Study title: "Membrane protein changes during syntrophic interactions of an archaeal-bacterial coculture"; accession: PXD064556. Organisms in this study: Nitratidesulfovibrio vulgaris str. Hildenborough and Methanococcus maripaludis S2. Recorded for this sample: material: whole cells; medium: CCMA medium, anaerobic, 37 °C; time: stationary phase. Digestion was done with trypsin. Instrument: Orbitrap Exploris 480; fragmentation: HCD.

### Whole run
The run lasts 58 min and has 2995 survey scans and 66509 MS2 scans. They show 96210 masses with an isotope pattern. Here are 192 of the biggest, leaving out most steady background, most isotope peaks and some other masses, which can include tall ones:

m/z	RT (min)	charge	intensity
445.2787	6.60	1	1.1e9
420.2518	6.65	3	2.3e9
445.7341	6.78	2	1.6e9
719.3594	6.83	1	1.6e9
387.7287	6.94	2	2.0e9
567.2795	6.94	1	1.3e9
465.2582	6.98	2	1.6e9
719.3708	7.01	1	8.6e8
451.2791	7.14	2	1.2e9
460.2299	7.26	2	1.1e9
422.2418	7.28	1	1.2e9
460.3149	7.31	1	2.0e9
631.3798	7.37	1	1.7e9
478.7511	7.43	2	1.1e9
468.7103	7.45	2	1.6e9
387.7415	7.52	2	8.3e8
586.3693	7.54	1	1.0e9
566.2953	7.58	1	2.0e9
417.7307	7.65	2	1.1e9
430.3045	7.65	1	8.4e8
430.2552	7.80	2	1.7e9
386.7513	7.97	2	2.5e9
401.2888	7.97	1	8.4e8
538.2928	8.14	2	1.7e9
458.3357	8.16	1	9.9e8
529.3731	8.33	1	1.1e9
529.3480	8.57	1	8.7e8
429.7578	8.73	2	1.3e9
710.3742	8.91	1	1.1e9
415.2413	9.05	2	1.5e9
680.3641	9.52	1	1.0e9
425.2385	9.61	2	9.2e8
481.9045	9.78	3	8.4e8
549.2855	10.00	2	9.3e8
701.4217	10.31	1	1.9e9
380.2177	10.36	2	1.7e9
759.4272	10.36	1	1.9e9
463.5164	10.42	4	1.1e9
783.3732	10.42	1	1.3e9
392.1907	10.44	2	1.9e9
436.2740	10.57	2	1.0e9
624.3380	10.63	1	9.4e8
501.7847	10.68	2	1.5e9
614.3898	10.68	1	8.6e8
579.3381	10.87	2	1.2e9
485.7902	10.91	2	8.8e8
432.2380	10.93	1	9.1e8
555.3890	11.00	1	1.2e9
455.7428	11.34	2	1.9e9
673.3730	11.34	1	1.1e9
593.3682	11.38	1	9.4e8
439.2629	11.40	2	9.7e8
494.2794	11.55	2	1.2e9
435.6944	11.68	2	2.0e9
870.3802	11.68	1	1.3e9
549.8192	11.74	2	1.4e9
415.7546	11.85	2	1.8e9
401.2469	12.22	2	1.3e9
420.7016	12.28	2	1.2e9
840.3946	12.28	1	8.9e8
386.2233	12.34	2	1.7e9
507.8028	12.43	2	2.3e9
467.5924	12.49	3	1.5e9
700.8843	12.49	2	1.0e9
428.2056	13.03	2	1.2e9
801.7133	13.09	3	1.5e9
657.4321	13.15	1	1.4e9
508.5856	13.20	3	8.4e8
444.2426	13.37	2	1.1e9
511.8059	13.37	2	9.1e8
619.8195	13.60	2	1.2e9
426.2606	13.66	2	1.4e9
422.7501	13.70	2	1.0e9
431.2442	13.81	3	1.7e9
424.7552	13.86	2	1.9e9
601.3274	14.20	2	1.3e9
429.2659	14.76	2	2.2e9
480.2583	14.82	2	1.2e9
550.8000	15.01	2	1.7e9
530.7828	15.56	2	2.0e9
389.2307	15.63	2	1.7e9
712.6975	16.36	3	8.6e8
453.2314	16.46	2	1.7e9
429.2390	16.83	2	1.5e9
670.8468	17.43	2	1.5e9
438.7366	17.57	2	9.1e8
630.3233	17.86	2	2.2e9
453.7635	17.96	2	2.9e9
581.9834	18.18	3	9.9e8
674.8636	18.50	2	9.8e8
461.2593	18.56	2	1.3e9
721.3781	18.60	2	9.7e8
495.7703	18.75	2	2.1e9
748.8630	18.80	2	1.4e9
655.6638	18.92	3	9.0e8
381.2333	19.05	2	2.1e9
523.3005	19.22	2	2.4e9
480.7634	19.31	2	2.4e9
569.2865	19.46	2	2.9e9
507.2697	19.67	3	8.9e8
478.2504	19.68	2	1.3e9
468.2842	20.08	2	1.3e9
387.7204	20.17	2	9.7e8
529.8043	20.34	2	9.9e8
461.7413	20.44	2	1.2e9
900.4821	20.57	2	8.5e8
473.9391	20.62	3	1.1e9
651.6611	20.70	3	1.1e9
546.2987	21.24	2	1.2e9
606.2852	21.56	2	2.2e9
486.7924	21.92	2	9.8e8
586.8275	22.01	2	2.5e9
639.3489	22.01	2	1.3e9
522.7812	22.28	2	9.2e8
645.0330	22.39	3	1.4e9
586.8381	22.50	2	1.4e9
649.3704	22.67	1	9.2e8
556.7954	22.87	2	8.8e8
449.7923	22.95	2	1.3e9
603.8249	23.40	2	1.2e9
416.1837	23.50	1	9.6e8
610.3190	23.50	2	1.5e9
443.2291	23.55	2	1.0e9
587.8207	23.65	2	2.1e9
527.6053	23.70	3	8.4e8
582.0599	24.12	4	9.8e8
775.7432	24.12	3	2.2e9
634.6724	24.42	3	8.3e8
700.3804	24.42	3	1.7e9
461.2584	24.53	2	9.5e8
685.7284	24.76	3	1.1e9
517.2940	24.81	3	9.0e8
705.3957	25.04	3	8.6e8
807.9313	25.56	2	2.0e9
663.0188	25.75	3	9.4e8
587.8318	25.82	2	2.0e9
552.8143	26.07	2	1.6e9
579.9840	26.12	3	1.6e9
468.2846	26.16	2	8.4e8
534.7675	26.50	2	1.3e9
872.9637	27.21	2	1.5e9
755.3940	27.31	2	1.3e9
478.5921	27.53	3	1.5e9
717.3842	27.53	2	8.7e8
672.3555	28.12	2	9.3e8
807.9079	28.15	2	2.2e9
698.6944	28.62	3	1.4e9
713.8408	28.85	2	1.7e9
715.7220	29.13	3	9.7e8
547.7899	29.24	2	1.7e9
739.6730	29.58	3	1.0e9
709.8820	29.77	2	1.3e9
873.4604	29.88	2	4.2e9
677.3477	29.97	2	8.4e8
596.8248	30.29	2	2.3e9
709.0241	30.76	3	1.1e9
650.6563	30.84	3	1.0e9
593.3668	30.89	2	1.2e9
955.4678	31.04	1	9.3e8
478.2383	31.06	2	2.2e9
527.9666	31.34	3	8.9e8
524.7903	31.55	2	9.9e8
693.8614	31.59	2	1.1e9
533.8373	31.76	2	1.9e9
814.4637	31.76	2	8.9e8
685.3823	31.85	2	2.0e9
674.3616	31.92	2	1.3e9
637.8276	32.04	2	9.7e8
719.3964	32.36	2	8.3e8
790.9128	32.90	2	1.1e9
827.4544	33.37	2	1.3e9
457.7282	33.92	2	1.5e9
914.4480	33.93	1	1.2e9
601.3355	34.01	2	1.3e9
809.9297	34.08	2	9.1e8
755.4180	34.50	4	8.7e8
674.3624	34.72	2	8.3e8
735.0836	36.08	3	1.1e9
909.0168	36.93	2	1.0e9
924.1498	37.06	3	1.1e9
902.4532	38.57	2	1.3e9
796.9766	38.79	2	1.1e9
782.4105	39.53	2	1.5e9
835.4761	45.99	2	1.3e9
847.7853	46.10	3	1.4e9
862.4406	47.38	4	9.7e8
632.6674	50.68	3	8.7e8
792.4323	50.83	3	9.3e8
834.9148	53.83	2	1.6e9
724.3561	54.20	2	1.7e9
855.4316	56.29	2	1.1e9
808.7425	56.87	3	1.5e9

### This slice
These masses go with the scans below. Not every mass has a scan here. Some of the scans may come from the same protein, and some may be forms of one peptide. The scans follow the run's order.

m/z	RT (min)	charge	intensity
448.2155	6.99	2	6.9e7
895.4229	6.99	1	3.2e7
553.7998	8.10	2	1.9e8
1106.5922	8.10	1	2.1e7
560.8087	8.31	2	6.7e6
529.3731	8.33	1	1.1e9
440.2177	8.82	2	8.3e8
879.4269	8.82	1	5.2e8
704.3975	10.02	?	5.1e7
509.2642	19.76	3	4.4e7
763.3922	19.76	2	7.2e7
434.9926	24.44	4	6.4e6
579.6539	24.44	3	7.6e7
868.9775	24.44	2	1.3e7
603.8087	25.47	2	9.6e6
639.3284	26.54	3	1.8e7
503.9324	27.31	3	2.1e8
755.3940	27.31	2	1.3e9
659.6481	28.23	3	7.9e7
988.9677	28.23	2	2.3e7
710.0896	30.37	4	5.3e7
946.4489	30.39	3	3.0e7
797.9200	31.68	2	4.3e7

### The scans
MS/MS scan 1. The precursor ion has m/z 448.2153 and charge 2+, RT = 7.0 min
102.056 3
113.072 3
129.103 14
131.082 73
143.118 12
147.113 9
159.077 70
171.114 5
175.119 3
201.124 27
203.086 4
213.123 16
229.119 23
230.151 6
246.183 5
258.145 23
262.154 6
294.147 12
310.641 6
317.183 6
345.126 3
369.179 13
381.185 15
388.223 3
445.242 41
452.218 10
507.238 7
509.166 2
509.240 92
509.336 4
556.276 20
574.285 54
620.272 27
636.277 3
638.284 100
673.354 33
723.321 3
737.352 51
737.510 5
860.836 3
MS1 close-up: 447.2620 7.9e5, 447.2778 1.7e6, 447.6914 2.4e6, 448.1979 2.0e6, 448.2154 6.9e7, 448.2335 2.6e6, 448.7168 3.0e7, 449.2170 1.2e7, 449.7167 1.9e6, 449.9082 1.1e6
Peptide call: SAVEGASM[+15.9949]K
Probability correct: 99%
Peak annotations: imm. E = 102.056, y1-H2O = 129.103, a2 = 131.082, internal-AV-CO = 143.118, y1 = 147.113, b2 = 159.077, internal-AV = 171.114, internal-VE-CO = 201.124, internal-VE = 229.119, a3 = 230.151, b3 = 258.145, y2 = 294.147, y6-H2O^2+ = 310.641, y3-CH4SO = 317.183, y7^2+ = 369.179, y3 = 381.185, y4-CH4SO = 388.223, y5-CH4SO = 445.242, y4 = 452.218, y5 = 509.240, y6-CH4SO = 574.285, y6-H2O = 620.272, y6 = 638.284, y7-CH4SO = 673.354, y7 = 737.352

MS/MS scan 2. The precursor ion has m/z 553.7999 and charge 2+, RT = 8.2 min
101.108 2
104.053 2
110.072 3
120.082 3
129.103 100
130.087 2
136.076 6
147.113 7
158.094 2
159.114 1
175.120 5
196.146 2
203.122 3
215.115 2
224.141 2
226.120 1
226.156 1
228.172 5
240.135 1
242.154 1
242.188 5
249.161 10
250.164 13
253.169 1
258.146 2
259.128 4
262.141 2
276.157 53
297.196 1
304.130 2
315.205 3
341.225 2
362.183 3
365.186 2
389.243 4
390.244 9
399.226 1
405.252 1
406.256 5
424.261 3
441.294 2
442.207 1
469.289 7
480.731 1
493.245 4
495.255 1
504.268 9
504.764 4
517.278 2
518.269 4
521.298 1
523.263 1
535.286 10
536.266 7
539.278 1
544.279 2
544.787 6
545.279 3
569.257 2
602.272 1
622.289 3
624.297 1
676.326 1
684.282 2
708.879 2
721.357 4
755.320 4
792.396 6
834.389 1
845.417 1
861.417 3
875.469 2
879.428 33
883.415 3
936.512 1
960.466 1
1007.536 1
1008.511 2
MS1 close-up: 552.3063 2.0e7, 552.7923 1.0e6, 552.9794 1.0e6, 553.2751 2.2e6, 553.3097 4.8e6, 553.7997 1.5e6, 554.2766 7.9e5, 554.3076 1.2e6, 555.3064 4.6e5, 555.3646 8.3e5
Peptide call: VKSAVEGASMK
Probability correct: 99%
Peak annotations: imm. K = 101.108, imm. M = 104.053, y1-H2O = 129.103, y1-NH3 = 130.087, y1 = 147.113, b2 = 228.172, internal-SAV-H2O = 240.135, internal-SAV = 258.146, b3-H2O = 297.196, b3 = 315.205, y3 = 365.186, y5 = 493.245, y10-H2O^2+ = 495.255, y10^2+ = 504.268, y6 = 622.289, y7 = 721.357, y8 = 792.396, y9-H2O = 861.417, y9 = 879.428

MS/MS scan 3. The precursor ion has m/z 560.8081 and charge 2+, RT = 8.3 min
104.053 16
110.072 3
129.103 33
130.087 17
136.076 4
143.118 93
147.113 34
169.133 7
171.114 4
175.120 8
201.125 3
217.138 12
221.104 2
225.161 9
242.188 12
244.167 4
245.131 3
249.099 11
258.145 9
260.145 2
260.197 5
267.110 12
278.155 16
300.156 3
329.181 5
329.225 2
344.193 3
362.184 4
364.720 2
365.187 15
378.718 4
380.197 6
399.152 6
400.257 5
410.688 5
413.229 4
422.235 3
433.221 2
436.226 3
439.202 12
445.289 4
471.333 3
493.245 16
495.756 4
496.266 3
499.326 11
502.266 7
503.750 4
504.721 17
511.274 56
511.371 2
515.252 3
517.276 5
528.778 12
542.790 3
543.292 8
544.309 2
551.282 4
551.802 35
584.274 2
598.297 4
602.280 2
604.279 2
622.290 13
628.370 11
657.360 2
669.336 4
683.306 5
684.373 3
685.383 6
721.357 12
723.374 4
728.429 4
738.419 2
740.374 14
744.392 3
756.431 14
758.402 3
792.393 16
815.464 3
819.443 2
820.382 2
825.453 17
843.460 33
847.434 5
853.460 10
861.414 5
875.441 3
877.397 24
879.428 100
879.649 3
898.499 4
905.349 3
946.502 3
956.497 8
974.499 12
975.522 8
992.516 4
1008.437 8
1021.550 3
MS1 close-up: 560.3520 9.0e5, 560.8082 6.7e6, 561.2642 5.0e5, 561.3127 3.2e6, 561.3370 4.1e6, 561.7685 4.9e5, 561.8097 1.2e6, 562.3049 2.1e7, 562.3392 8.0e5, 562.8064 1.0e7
Compared with scan 2, this peptide measures about 14.02 Da heavier. Shared peaks include scan 2's y1, y3, y5, y6, y7, y8 and y9. Shifted by that mass, divided by the ion's charge: that scan's b2 to 242.188, y10^2+ to 511.274.
Peptide call: VK[+14.0157]SAVEGASMK
Probability correct: 90%
Peak annotations: imm. M = 104.053, y1-H2O = 129.103, y1-NH3 = 130.087, internal-AV-CO = 143.118, y1 = 147.113, internal-AV = 171.114, b2-NH3 = 225.161, b2 = 242.188, internal-SAV = 258.145, y2-H2O = 260.145, y2 = 278.155, internal-AVE = 300.156, y3 = 365.187, b8^2+ = 378.718, b4 = 400.257, b9-H2O^2+ = 413.229, b9^2+ = 422.235, y4 = 436.226, a5 = 471.333, y5 = 493.245, b5 = 499.326, y10-H2O^2+ = 502.266, y10^2+ = 511.274, parent-H2O^2+ = 551.802, y6-H2O = 604.279, y6 = 622.290, b6 = 628.370, y7 = 721.357, a8 = 728.429, b8-H2O = 738.419, b8 = 756.431, y8 = 792.393, a9 = 815.464, b9-H2O = 825.453, b9 = 843.460, y9-H2O = 861.414, y9 = 879.428, a10 = 946.502, b10-H2O = 956.497, b10 = 974.499

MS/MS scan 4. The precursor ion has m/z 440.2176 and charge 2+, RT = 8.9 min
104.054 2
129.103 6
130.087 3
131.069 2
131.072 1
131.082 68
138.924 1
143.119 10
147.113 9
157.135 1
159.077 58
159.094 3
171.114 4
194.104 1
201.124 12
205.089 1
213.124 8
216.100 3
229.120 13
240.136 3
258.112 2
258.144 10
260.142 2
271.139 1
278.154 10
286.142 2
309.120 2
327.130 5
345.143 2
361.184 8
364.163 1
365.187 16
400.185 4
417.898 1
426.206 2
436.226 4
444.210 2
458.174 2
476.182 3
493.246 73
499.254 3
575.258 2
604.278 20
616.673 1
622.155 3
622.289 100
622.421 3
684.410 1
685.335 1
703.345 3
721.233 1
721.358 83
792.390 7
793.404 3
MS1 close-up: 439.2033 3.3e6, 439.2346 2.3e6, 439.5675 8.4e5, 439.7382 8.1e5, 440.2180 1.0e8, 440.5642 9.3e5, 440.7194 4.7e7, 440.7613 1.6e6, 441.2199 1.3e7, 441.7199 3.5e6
Compared with scan 1, the neutral mass is about 16.00 Da lighter. Shared peaks include scan 1's b2, b3 and y1. Shifted by that mass: that scan's y2 to 278.154, y3 to 365.187, y4 to 436.226, y5 to 493.246, y6 to 622.289.
Peptide call: SAVEGASMK
Probability correct: 99%
Peak annotations: imm. M = 104.054, y1-H2O = 129.103, y1-NH3 = 130.087, a2 = 131.082, internal-AV-CO = 143.119, y1 = 147.113, b2 = 159.077, internal-AV = 171.114, internal-VE-CO = 201.124, internal-GAS = 216.100, internal-VE = 229.120, b3-H2O = 240.136, internal-EGA = 258.112, b3 = 258.144, y2-H2O = 260.142, y2 = 278.154, internal-VEG = 286.142, internal-EGAS = 345.143, y7^2+ = 361.184, y3 = 365.187, y4 = 436.226, b5 = 444.210, y5 = 493.246, y6-H2O = 604.278, y6 = 622.289, y7-H2O = 703.345, y7 = 721.358, y8 = 792.390

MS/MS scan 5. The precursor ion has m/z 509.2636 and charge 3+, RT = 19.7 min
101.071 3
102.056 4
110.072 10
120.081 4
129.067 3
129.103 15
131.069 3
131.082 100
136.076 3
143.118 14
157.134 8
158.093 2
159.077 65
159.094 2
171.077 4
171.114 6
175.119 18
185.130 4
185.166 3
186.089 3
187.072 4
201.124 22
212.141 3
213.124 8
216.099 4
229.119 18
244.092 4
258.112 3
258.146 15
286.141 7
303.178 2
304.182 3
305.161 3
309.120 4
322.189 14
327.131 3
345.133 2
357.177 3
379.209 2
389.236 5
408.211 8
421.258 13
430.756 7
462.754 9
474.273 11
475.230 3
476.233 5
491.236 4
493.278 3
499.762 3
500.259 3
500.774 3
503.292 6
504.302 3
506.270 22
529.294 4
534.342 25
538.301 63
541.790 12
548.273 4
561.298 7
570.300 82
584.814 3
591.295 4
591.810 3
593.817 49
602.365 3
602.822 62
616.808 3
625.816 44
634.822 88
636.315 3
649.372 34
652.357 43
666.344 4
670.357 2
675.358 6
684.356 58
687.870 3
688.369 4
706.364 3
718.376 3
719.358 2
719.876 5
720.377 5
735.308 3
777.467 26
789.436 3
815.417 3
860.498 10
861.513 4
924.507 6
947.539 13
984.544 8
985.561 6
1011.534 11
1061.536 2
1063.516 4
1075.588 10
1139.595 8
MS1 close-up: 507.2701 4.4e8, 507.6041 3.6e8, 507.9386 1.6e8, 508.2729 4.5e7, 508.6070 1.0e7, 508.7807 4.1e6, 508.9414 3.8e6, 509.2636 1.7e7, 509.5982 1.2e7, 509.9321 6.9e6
Against scan 1, this peptide measures about 630.35 Da heavier. Recurring here: scan 1's b2 and b3. Shifted by that mass, divided by the ion's charge: scan 1's y1 to 777.467 (y6 here), y2 to 924.507 (y7 here), y3 to 1011.534 (y8 here), y5 to 1139.595 (y10 here), y7^2+ to 684.356 (y12^2+ here).
Peptide call: SAVEGASM[+15.9949]KDLVFR
Probability correct: 99%
Peak annotations: internal-GA-CO = 101.071, imm. E = 102.056, imm. F = 120.081, internal-GA = 129.067, a2 = 131.082, internal-AV-CO = 143.118, y1-NH3 = 158.093, b2 = 159.077, internal-AV = 171.114, y1 = 175.119, internal-EG = 187.072, internal-VE-CO = 201.124, internal-GAS = 216.099, internal-VE = 229.119, internal-EGA = 258.112, b3 = 258.146, internal-VEG = 286.141, y2-NH3 = 305.161, y2 = 322.189, internal-AVEG = 357.177, y6^2+ = 389.236, y3 = 421.258, y7-CH4SO^2+ = 430.756, y7^2+ = 462.754, y8-CH4SO^2+ = 474.273, y8^2+ = 506.270, y4 = 534.342, y10-CH4SO^2+ = 538.301, y9^2+ = 541.790, y10-H2O^2+ = 561.298, y10^2+ = 570.300, y11-CH4SO^2+ = 602.822, y11-H2O^2+ = 625.816, y11^2+ = 634.822, y5 = 649.372, y12-CH4SO^2+ = 652.357, y12^2+ = 684.356, y13^2+ = 719.876, y13^2+ iso1 = 720.377, y6 = 777.467, y7-CH4SO = 860.498, y7 = 924.507, y8-CH4SO = 947.539, y8 = 1011.534, y10-CH4SO = 1075.588, y10 = 1139.595

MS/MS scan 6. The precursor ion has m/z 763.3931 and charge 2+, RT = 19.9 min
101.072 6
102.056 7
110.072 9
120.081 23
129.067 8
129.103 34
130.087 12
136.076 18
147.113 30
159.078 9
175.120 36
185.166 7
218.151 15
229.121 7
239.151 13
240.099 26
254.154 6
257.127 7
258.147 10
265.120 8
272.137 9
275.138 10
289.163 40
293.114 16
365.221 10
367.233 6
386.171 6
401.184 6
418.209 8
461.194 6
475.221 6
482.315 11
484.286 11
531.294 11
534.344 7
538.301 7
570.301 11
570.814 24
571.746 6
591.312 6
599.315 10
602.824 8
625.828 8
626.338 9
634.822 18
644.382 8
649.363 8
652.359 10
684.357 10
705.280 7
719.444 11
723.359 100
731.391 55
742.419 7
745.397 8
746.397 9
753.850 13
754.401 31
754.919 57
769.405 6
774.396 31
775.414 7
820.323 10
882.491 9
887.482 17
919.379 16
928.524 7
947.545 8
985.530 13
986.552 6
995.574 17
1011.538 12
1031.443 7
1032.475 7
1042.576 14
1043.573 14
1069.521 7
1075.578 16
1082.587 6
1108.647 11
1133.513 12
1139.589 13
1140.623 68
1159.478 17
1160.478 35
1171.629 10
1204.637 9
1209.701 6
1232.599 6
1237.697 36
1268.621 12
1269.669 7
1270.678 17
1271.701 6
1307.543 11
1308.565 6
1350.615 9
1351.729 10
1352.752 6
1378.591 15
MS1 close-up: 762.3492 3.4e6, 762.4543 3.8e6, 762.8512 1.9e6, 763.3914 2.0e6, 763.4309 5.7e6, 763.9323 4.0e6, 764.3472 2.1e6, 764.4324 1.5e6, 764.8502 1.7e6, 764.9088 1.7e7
Same neutral mass as scan 5, at another charge and at about the same time. The peaks in common include that scan's y1, y4, y5, y8, y10, y10^2+, y11^2+ and y12^2+.
Peptide call: SAVEGASM[+15.9949]KDLVFR
Probability correct: 90%
Peak annotations: imm. E = 102.056, imm. F = 120.081, b2 = 159.078, y1 = 175.120, b3 = 258.147, y4 = 534.344, y10-CH4SO^2+ = 538.301, y10^2+ = 570.301, y11-CH4SO^2+ = 602.824, y11-H2O^2+ = 625.828, y11^2+ = 634.822, y5 = 649.363, y12-CH4SO^2+ = 652.359, y12^2+ = 684.357, parent-CH4SO^2+ = 731.391, y8 = 1011.538, y9 = 1082.587, y10 = 1139.589, y11-CH4SO = 1204.637, y11 = 1268.621

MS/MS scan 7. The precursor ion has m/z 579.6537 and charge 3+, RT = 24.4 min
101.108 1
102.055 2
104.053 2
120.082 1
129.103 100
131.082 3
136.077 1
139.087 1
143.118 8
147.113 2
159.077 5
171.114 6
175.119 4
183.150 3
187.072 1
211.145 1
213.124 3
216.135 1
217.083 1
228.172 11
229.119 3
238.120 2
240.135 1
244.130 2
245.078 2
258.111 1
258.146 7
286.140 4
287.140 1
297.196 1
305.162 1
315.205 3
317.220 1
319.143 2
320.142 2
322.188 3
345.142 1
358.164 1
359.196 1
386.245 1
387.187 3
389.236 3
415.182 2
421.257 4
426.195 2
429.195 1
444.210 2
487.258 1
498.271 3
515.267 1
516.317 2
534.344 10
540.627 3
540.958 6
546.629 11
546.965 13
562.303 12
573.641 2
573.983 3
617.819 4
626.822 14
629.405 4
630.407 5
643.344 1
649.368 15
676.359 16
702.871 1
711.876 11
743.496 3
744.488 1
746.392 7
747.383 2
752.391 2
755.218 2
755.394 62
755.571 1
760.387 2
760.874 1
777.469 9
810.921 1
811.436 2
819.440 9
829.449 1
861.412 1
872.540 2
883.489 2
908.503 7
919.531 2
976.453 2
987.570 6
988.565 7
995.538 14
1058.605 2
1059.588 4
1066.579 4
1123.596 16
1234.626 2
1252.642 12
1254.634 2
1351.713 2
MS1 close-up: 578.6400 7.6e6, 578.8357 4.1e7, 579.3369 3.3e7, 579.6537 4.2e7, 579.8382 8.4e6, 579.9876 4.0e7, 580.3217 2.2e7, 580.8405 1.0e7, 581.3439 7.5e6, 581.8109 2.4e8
Compared with scan 2, the neutral mass is about 630.35 Da heavier. The peaks in common include that scan's b2 and b3. Moved by the same mass: that scan's y1 to 777.469 (y6 here), y3 to 995.538 (y8 here), y5 to 1123.596 (y10 here), y6 to 1252.642 (y11 here), y7 to 1351.713 (y12 here).
Peptide call: VKSAVEGASMKDLVFR
Probability correct: 99%
Peak annotations: imm. K = 101.108, imm. E = 102.055, imm. M = 104.053, imm. F = 120.082, internal-SA-CO = 131.082, internal-AV-CO = 143.118, internal-SA = 159.077, internal-AV = 171.114, y1 = 175.119, internal-EG = 187.072, b2-NH3 = 211.145, internal-KS = 216.135, b2 = 228.172, internal-VE = 229.119, internal-SAV-H2O = 240.135, internal-KD = 244.130, internal-EGA = 258.111, internal-SAV = 258.146, internal-VEG = 286.140, b3-H2O = 297.196, y2-NH3 = 305.162, b3 = 315.205, y2 = 322.188, internal-EGAS = 345.142, b4 = 386.245, internal-SAVE = 387.187, y6^2+ = 389.236, y3 = 421.257, y8^2+ = 498.271, y4 = 534.344, y15^3+ = 546.629, y15^3+ iso1 = 546.965, y10^2+ = 562.303, parent-NH3^3+ = 573.983, y11-H2O^2+ = 617.819, y11^2+ = 626.822, y5 = 649.368, y12^2+ = 676.359, y13-H2O^2+ = 702.871, y13^2+ = 711.876, y14-H2O^2+ = 746.392, y14^2+ = 755.394, y6 = 777.469, y15-NH3^2+ = 810.921, b9-H2O = 811.436, y15^2+ = 819.440, b9 = 829.449, y7 = 908.503, y8 = 995.538, y9 = 1066.579, y10 = 1123.596, y11-H2O = 1234.626, y11 = 1252.642, y12 = 1351.713

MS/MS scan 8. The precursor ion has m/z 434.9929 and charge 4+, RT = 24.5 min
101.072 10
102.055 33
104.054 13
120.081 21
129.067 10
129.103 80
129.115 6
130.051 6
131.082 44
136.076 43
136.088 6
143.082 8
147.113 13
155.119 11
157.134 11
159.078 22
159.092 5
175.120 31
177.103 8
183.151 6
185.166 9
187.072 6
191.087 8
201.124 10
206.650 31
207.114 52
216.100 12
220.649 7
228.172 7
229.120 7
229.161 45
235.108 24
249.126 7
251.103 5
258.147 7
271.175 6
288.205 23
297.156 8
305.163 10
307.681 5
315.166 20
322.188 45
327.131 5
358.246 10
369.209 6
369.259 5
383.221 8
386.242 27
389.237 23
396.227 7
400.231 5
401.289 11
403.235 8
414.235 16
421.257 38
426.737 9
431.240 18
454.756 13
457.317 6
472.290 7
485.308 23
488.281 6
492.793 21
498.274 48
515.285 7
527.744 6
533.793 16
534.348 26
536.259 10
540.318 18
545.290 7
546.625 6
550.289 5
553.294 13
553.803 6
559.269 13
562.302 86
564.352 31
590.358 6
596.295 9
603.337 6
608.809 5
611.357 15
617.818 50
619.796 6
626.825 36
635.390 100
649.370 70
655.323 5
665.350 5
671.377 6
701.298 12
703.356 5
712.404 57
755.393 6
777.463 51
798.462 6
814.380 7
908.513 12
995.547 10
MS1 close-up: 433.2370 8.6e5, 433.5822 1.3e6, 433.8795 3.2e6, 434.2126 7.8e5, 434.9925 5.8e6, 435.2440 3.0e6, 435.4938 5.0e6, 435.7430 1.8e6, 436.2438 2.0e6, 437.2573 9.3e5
The same neutral mass as scan 7, in a different charge state and at about the same time. Recurring here: that scan's y6^2+, y7, y8, y8^2+, y10^2+, y11^2+, y14^2+ and y15^3+.
Peptide call: VKSAVEGASMKDLVFR
Probability correct: 99%
Peak annotations: imm. E = 102.055, imm. M = 104.054, imm. F = 120.081, imm. R = 129.115, y1 = 175.120, internal-GAS = 216.100, b2 = 228.172, internal-SAV = 258.147, y2-NH3 = 305.163, b6^2+ = 307.681, y2 = 322.188, a4 = 358.246, b4 = 386.242, y6^2+ = 389.237, y3 = 421.257, y7^2+ = 454.756, a5 = 457.317, b5 = 485.308, y8^2+ = 498.274, y9^2+ = 533.793, y4 = 534.348, y15^3+ = 546.625, y10-H2O^2+ = 553.294, y10^2+ = 562.302, y11-H2O^2+ = 617.818, y11^2+ = 626.825, y5 = 649.370, b7 = 671.377, y13-NH3^2+ = 703.356, y14^2+ = 755.393, y6 = 777.463, y7 = 908.513, y8 = 995.547

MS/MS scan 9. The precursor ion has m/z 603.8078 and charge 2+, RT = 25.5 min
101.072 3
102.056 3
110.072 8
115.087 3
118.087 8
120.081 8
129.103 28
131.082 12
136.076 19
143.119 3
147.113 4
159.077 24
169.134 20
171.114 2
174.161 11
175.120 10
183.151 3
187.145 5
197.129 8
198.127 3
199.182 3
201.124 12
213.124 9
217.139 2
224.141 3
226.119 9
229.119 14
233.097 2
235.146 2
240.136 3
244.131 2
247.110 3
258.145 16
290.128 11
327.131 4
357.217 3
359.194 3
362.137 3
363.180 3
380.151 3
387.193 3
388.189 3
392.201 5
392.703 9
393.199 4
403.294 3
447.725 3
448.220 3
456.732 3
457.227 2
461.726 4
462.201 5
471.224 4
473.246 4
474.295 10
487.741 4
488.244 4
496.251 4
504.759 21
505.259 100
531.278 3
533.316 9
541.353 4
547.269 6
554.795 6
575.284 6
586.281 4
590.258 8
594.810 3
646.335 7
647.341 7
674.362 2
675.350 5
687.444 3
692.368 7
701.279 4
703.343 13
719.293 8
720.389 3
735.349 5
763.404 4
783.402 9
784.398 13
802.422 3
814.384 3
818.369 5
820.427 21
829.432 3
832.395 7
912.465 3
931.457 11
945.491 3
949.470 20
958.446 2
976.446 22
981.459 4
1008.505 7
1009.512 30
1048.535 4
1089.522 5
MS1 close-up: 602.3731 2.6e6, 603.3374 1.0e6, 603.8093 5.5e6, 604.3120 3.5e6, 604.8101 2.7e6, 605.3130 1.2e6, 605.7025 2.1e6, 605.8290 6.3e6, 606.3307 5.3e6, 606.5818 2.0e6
Compared with scan 4, this peptide measures about 327.18 Da heavier. The peaks in common include scan 4's b2 and b3. Moved by the same mass: that scan's y1 to 474.295 (y4 here), y3 to 692.368 (y6 here), y4 to 763.404 (y7 here), y5 to 820.427 (y8 here), y6 to 949.470 (y9 here).
Peptide call: SAVEGASMKDLV
Probability correct: 99%
Peak annotations: imm. E = 102.056, y1 = 118.087, a2 = 131.082, b2 = 159.077, b3-H2O = 240.136, b3 = 258.145, internal-KDL = 357.217, a4 = 359.194, b4 = 387.193, internal-SMKD = 462.201, y4 = 474.295, y6-H2O = 674.362, y6 = 692.368, y7 = 763.404, y8-H2O = 802.422, y8 = 820.427, y9-H2O = 931.457, y9 = 949.470, b10 = 976.446, y10 = 1048.535, b11 = 1089.522

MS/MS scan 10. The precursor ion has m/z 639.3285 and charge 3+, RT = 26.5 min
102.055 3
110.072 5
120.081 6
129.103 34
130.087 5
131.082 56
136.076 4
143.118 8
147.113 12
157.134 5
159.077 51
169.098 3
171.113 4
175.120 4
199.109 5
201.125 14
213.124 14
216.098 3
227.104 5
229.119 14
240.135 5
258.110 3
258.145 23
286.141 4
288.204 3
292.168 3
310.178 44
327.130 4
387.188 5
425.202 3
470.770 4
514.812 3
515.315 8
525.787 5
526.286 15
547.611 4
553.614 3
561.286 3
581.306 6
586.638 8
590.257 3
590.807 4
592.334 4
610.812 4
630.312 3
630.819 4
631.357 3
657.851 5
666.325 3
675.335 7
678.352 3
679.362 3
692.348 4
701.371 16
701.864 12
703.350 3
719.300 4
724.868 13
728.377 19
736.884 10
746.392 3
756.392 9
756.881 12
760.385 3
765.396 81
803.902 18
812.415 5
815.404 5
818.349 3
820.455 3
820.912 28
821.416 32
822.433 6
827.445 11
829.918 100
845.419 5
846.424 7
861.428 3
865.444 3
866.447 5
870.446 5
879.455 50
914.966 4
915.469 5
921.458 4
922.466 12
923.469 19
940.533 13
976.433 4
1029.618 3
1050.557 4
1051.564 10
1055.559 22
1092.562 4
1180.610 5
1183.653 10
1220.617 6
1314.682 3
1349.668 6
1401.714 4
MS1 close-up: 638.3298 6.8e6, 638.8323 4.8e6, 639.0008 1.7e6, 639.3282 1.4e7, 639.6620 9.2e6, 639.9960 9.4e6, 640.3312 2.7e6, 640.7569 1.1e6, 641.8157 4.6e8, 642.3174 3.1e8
Against scan 9, this peptide measures about 709.36 Da heavier. Shared peaks include scan 9's b2, b3, b4 and b10. Moved by the same mass: scan 9's y1 to 827.445 (y6 here), y4 to 1183.653 (y9 here), y6 to 1401.714 (y11 here).
Peptide call: SAVEGASMKDLVFRDYK
Probability correct: 99%
Peak annotations: imm. E = 102.055, imm. F = 120.081, y1-H2O = 129.103, y1-NH3 = 130.087, a2 = 131.082, imm. Y = 136.076, internal-AV-CO = 143.118, y1 = 147.113, b2 = 159.077, internal-AV = 171.113, internal-VE-CO = 201.125, internal-GAS = 216.098, internal-VE = 229.119, b3-H2O = 240.135, internal-EGA = 258.110, b3 = 258.145, internal-VEG = 286.141, y2-H2O = 292.168, y2 = 310.178, b4 = 387.188, y3 = 425.202, y7^2+ = 470.770, y14^3+ = 553.614, y4 = 581.306, y15^3+ = 586.638, y9^2+ = 592.334, y10^2+ = 657.851, y11^2+ = 701.371, y5 = 728.377, y12^2+ = 736.884, b14^2+ = 746.392, y13-H2O^2+ = 756.392, y13-NH3^2+ = 756.881, y13^2+ = 765.396, b15^2+ = 803.902, y14-H2O^2+ = 820.912, y14-NH3^2+ = 821.416, y6 = 827.445, y14^2+ = 829.918, b9 = 861.428, y15-H2O^2+ = 870.446, y15^2+ = 879.455, y16^2+ = 914.966, y16^2+ iso1 = 915.469, y7 = 940.533, b10 = 976.433, y8 = 1055.559, y9 = 1183.653, y10 = 1314.682, y11 = 1401.714

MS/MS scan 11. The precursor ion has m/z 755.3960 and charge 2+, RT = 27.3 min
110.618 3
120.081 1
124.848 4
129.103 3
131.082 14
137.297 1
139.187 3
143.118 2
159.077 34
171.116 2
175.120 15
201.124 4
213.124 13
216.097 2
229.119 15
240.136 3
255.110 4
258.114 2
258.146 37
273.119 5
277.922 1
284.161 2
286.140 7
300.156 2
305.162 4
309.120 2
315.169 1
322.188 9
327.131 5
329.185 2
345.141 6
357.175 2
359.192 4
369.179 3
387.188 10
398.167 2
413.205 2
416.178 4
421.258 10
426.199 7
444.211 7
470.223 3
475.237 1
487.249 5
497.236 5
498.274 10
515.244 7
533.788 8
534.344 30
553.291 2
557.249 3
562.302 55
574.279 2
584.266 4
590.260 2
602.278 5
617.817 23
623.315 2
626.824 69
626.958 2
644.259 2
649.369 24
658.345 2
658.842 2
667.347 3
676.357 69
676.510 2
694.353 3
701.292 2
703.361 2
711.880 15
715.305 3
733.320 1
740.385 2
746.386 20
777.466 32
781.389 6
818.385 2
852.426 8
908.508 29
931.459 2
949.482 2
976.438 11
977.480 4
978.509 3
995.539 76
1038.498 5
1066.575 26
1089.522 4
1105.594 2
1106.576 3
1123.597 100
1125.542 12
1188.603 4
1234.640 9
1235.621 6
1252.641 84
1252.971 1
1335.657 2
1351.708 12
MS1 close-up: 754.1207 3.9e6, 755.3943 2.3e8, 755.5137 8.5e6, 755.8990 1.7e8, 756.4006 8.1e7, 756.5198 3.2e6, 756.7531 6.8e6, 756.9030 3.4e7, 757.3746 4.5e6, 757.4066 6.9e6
Compared with scan 5, this peptide measures about 15.99 Da lighter. Recurring here: scan 5's b2, b3, y1, y2, y3, y4, y5 and y6. Shifted by that mass, divided by the ion's charge: scan 5's y7 to 908.508, y8 to 995.539, y8^2+ to 498.274, y9^2+ to 533.788, y10 to 1123.597.
Peptide call: SAVEGASMKDLVFR
Probability correct: 99%
Peak annotations: imm. F = 120.081, a2 = 131.082, b2 = 159.077, y1 = 175.120, internal-VE-CO = 201.124, internal-GAS = 216.097, internal-VE = 229.119, b3-H2O = 240.136, b3 = 258.146, internal-VEG = 286.140, internal-AVE = 300.156, y2-NH3 = 305.162, y2 = 322.188, internal-EGAS = 345.141, a4 = 359.192, b4-H2O = 369.179, b4 = 387.188, y3 = 421.258, b5-H2O = 426.199, b5 = 444.211, b6-H2O = 497.236, y8^2+ = 498.274, b6 = 515.244, y9^2+ = 533.788, y4 = 534.344, y10-H2O^2+ = 553.291, y10^2+ = 562.302, b7-H2O = 584.266, b7 = 602.278, y11-H2O^2+ = 617.817, y11^2+ = 626.824, y5 = 649.369, y12-H2O^2+ = 667.347, y12^2+ = 676.357, y13-NH3^2+ = 703.361, y13^2+ = 711.880, b8-H2O = 715.305, b8 = 733.320, parent-H2O^2+ = 746.386, y6 = 777.466, y7 = 908.508, b10 = 976.438, y8-NH3 = 978.509, y8 = 995.539, y9 = 1066.575, b11 = 1089.522, y10-H2O = 1105.594, y10-NH3 = 1106.576, y10 = 1123.597, b12 = 1188.603, y11-H2O = 1234.640, y11-NH3 = 1235.621, y11 = 1252.641, b13 = 1335.657, y12 = 1351.708
Likely interfering peptide: GNTISWASAGQSGFK (2+), giving b3 = 273.119, y6 = 623.315, y7 = 694.353, y8 = 781.389, y9 = 852.426, y10 = 1038.498, y11 = 1125.542

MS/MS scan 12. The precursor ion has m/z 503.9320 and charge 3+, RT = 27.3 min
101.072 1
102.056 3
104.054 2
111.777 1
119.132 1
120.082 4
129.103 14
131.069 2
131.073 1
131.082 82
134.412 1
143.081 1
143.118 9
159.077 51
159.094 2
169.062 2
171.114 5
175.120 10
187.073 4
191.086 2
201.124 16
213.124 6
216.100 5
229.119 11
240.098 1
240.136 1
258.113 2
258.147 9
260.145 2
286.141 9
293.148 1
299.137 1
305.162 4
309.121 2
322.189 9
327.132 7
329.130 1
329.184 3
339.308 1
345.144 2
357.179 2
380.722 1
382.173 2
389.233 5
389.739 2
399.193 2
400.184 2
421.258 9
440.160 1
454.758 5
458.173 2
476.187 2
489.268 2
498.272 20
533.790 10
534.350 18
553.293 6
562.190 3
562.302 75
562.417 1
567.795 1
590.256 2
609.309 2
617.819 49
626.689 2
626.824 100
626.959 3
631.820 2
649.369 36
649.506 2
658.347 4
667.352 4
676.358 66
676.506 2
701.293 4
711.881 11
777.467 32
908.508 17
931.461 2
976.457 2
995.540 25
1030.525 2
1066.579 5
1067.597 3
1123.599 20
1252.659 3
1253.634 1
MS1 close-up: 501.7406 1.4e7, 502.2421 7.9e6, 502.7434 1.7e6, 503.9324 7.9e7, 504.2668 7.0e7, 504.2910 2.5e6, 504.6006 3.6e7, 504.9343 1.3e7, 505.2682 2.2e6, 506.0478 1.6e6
The same neutral mass as scan 11, in a different charge state and at about the same time. Recurring here: scan 11's y8^2+, y9, y9^2+, y10, y10^2+, y11^2+, y12^2+ and y13^2+.
Peptide call: SAVEGASMKDLVFR
Probability correct: 99%
Peak annotations: imm. E = 102.056, imm. M = 104.054, imm. F = 120.082, a2 = 131.082, internal-AV-CO = 143.118, b2 = 159.077, internal-EG-H2O = 169.062, internal-AV = 171.114, y1 = 175.120, internal-EG = 187.073, internal-VE-CO = 201.124, internal-GAS = 216.100, internal-VE = 229.119, b3-H2O = 240.136, b3 = 258.147, internal-MK = 260.145, internal-VEG = 286.141, y2-NH3 = 305.162, y2 = 322.189, internal-EGAS = 345.144, internal-AVEG = 357.179, y6-NH3^2+ = 380.722, y6^2+ = 389.233, y3 = 421.258, y7^2+ = 454.758, y8-H2O^2+ = 489.268, y8^2+ = 498.272, y9^2+ = 533.790, y10-H2O^2+ = 553.293, y10^2+ = 562.302, y11-H2O^2+ = 617.819, y11^2+ = 626.824, y5 = 649.369, y12-H2O^2+ = 667.352, y12^2+ = 676.358, y13^2+ = 711.881, y6 = 777.467, y7 = 908.508, b10 = 976.457, y8 = 995.540, y9 = 1066.579, y10 = 1123.599

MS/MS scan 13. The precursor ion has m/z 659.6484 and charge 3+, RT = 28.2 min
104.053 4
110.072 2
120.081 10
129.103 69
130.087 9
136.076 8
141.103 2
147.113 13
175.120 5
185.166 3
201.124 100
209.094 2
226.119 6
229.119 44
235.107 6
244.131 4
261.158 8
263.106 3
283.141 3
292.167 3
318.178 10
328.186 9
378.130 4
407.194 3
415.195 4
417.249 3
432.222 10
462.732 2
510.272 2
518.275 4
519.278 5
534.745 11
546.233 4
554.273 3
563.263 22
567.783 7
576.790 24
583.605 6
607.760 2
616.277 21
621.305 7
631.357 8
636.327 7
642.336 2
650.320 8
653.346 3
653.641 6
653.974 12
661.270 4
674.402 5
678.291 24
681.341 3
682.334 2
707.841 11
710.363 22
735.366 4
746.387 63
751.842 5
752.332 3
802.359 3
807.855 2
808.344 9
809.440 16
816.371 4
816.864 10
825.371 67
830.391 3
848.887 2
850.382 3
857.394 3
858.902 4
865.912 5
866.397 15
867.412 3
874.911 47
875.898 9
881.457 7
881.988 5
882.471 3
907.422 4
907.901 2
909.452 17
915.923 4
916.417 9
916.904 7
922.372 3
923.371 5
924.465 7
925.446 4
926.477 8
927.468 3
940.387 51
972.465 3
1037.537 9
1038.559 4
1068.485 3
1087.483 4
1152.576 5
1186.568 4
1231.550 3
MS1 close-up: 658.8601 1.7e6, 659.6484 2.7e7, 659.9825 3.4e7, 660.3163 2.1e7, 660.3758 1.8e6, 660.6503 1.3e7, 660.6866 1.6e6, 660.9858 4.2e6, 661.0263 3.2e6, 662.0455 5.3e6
Peptide call: DLVFRDYKDFDMNGNK
Probability correct: 99%
Peak annotations: imm. M = 104.053, imm. F = 120.081, y1-H2O = 129.103, y1-NH3 = 130.087, imm. Y = 136.076, y1 = 147.113, a2 = 201.124, b2 = 229.119, internal-DF-CO = 235.107, y2-NH3 = 244.131, y2 = 261.158, internal-DF = 263.106, internal-YK = 292.167, y3 = 318.178, b3 = 328.186, internal-DFD = 378.130, internal-DYK = 407.194, y4-NH3 = 415.195, y4 = 432.222, b8-H2O^2+ = 510.272, internal-VFRD = 518.275, b8^2+ = 519.278, y9^2+ = 534.745, y5-NH3 = 546.233, y5 = 563.263, b9-H2O^2+ = 567.783, b9^2+ = 576.790, y10-NH3^2+ = 607.760, y10^2+ = 616.277, y15^3+ = 621.305, b5 = 631.357, b10^2+ = 650.320, parent-H2O^3+ = 653.641, parent-NH3^3+ = 653.974, y6-NH3 = 661.270, y6 = 678.291, b11^2+ = 707.841, b6 = 746.387, y12^2+ = 751.842, y13-H2O^2+ = 816.371, y13-NH3^2+ = 816.864, b14-NH3^2+ = 850.382, b14^2+ = 858.902, y14-H2O^2+ = 865.912, y14-NH3^2+ = 866.397, y14^2+ = 874.911, a7 = 881.457, b7 = 909.452, b15^2+ = 915.923, y8-H2O = 922.372, y8 = 940.387, b8 = 1037.537, y9 = 1068.485, b9 = 1152.576, y10 = 1231.550

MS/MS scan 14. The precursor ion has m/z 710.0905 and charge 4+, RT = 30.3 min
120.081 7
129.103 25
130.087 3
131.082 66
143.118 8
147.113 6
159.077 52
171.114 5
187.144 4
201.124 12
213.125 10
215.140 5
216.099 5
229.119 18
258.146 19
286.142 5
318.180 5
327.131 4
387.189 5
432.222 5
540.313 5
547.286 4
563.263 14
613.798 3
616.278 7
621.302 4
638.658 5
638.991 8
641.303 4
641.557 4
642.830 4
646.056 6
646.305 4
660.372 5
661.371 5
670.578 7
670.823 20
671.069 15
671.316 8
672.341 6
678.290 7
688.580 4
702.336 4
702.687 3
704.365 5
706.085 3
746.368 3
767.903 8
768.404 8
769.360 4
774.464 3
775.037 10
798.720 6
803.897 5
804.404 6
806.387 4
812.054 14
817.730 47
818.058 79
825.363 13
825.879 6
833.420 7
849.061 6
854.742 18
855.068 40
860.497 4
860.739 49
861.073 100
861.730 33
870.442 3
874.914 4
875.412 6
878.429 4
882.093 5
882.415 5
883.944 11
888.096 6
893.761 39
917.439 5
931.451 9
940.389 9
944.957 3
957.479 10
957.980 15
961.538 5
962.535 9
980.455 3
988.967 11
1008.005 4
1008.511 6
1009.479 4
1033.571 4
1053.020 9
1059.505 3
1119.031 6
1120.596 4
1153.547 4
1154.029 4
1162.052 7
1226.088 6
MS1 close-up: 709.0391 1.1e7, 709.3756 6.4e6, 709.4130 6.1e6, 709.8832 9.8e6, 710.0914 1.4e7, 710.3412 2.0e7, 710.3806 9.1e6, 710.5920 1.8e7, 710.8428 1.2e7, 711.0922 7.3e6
Against scan 13, the neutral mass is about 860.41 Da heavier. The peaks in common include scan 13's y3, y4, y5, y6, y8, y10^2+, y14^2+ and y15^3+.
Peptide call: SAVEGASMKDLVFRDYKDFDMNGNK
Probability correct: 99%
Peak annotations: imm. F = 120.081, y1-H2O = 129.103, y1-NH3 = 130.087, y2^2+ = 131.082, y1 = 147.113, b2 = 159.077, internal-GAS = 216.099, b3 = 258.146, internal-VEG = 286.142, y3 = 318.180, b4 = 387.189, y4 = 432.222, y5 = 563.263, y10^2+ = 616.278, y15^3+ = 621.302, y6 = 678.290, y19^3+ = 775.037, y20^3+ = 798.720, b15^2+ = 803.897, b15^2+ iso1 = 804.404, y21^3+ = 817.730, y21^3+ iso1 = 818.058, y7 = 825.363, y22^3+ = 860.739, y22^3+ iso1 = 861.073, y14^2+ = 874.914, y14^2+ iso1 = 875.412, y23^3+ = 893.761, y24^3+ = 917.439, y15^2+ = 931.451, y8 = 940.389, y16-NH3^2+ = 980.455, y16^2+ = 988.967, y17^2+ = 1053.020, y19-NH3^2+ = 1153.547, y19^2+ = 1162.052, y21^2+ = 1226.088
Likely interfering peptide: LDASATSILTEAAR (2+), giving b2 = 229.119, y5 = 547.286, b7 = 646.305, y6 = 660.372, y9 = 961.538

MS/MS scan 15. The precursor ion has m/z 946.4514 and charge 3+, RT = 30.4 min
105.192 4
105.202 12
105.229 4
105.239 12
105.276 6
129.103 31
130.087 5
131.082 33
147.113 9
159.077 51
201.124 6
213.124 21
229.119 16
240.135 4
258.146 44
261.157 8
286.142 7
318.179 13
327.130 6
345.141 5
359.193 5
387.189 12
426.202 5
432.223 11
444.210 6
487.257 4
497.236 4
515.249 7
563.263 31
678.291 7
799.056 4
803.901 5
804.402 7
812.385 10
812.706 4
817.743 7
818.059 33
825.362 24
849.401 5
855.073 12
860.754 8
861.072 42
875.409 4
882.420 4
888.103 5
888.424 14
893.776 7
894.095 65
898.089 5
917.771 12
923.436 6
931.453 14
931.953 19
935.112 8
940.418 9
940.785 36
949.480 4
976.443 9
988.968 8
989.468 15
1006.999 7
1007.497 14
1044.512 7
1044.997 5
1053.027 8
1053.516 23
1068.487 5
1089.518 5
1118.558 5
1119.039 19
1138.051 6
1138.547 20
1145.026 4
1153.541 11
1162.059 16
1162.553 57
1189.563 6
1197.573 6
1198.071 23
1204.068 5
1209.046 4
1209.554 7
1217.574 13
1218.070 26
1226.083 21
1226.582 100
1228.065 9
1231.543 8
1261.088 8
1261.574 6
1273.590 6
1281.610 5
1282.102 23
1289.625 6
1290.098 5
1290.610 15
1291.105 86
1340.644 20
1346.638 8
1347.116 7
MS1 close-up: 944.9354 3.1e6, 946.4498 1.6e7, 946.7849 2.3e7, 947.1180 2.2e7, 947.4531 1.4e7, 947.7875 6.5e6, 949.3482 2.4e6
Same neutral mass as scan 14, in a different charge state and at about the same time. The peaks in common include scan 14's y5, y6, y7, y15^2+, y16^2+, y17^2+, y19^2+ and y21^2+.
Peptide call: SAVEGASMKDLVFRDYKDFDMNGNK
Probability correct: 99%
Peak annotations: y1-H2O = 129.103, y1-NH3 = 130.087, y2^2+ = 131.082, y1 = 147.113, b2 = 159.077, b3-H2O = 240.135, b3 = 258.146, y2 = 261.157, internal-VEG = 286.142, y3 = 318.179, internal-EGAS = 345.141, a4 = 359.193, b4 = 387.189, b5-H2O = 426.202, y4 = 432.223, b5 = 444.210, a6 = 487.257, b6-H2O = 497.236, b6 = 515.249, y5 = 563.263, y6 = 678.291, b15^2+ = 803.901, b15^2+ iso1 = 804.402, y7 = 825.362, y15^2+ = 931.453, y15^2+ iso1 = 931.953, parent-NH3^3+ = 940.785, b17^2+ = 949.480, b10 = 976.443, y16^2+ = 988.968, y16^2+ iso1 = 989.468, b18^2+ = 1006.999, b18^2+ iso1 = 1007.497, y17-NH3^2+ = 1044.512, y17^2+ = 1053.027, y9 = 1068.487, b11 = 1089.518, b20^2+ = 1138.051, y19-NH3^2+ = 1153.541, y19^2+ = 1162.059, y20^2+ = 1197.573, y21-NH3^2+ = 1217.574, y21-NH3^2+ iso1 = 1218.070, y21^2+ = 1226.083, y10 = 1231.543, y22-H2O^2+ = 1281.610, y22-NH3^2+ = 1282.102, y22^2+ = 1290.610

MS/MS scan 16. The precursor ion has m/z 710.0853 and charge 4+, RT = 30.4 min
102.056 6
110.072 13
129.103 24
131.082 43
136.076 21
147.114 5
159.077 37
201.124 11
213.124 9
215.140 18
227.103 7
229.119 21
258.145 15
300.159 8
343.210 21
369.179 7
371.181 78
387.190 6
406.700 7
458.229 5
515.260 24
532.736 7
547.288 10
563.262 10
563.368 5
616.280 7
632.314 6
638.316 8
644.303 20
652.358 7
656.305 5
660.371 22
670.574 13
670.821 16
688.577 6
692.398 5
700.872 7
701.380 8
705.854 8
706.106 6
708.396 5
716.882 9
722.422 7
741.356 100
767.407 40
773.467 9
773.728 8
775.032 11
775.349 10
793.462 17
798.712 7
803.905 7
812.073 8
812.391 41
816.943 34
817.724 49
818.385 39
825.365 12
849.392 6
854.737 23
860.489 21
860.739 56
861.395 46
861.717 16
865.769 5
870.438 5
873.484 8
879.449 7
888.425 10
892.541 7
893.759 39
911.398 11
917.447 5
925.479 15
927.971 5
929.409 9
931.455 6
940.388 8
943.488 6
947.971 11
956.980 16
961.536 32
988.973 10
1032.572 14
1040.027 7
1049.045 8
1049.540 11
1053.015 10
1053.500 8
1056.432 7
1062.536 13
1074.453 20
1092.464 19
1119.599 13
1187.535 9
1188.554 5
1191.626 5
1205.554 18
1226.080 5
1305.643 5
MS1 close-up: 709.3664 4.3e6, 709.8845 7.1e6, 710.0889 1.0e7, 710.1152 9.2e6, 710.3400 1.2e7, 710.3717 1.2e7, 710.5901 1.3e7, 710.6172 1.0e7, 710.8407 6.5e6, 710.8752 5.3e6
The same neutral mass as scan 15, at another charge and at about the same time. Recurring here: scan 15's y1, y2^2+, y5, y7, y15^2+, y16^2+, y17^2+ and y21^2+.
Peptide call: SAVEGASMKDLVFRDYKDFDMNGNK
Probability correct: 90%
Peak annotations: imm. E = 102.056, y1-H2O = 129.103, y2^2+ = 131.082, imm. Y = 136.076, y1 = 147.114, b2 = 159.077, b3 = 258.145, internal-AVE = 300.159, b4-H2O = 369.179, b4 = 387.190, y5 = 563.262, y10^2+ = 616.280, y23^4+ = 670.574, y23^4+ iso1 = 670.821, y19^3+ = 775.032, y20^3+ = 798.712, b15^2+ = 803.905, y21^3+ = 817.724, y7 = 825.365, y22^3+ = 860.739, y23^3+ = 893.759, y24^3+ = 917.447, y15^2+ = 931.455, y8 = 940.388, y16^2+ = 988.973, y17^2+ = 1053.015, y20-H2O^2+ = 1188.554, y21^2+ = 1226.080
Likely interfering peptide: ELEFHADSYLVTEKLHLAPEGDAPR (4+), giving y3 = 343.210, y5 = 515.260, y6 = 644.303, b5 = 656.305, y7 = 741.356, y8 = 812.391, y9 = 925.479, b8 = 929.409, y10 = 1062.536, b9 = 1092.464, b10 = 1205.554

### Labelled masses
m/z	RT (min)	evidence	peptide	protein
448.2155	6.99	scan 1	SAVEGASM[+15.9949]K	ppaC
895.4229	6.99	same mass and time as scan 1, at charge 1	SAVEGASM[+15.9949]K	ppaC
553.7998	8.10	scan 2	VKSAVEGASMK	ppaC
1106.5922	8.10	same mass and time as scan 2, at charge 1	VKSAVEGASMK	ppaC
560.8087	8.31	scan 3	VK[+14.0157]SAVEGASMK	ppaC
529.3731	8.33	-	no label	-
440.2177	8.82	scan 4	SAVEGASMK	ppaC
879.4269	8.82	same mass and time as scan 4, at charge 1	SAVEGASMK	ppaC
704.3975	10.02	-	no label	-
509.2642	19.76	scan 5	SAVEGASM[+15.9949]KDLVFR	ppaC
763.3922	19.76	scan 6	SAVEGASM[+15.9949]KDLVFR	ppaC
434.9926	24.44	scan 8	VKSAVEGASMKDLVFR	ppaC
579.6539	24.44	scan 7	VKSAVEGASMKDLVFR	ppaC
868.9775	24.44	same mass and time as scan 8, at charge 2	VKSAVEGASMKDLVFR	ppaC
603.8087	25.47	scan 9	SAVEGASMKDLV	ppaC
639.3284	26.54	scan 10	SAVEGASMKDLVFRDYK	ppaC
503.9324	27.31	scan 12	SAVEGASMKDLVFR	ppaC
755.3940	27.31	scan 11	SAVEGASMKDLVFR	ppaC
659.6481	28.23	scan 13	DLVFRDYKDFDMNGNK	ppaC
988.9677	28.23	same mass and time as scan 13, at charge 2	DLVFRDYKDFDMNGNK	ppaC
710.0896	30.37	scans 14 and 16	SAVEGASMKDLVFRDYKDFDMNGNK	ppaC
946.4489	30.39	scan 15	SAVEGASMKDLVFRDYKDFDMNGNK	ppaC
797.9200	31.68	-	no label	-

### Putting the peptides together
- Scans 1, 2, 3, 4, 5, 6, 7, 8, 9, 10, 11, 12, 13, 14, 15 and 16: 8 peptides of inorganic diphosphatase (ppaC, Q72BJ9, Nitratidesulfovibrio vulgaris). These scans cover residues 185-211 of its 306 residues.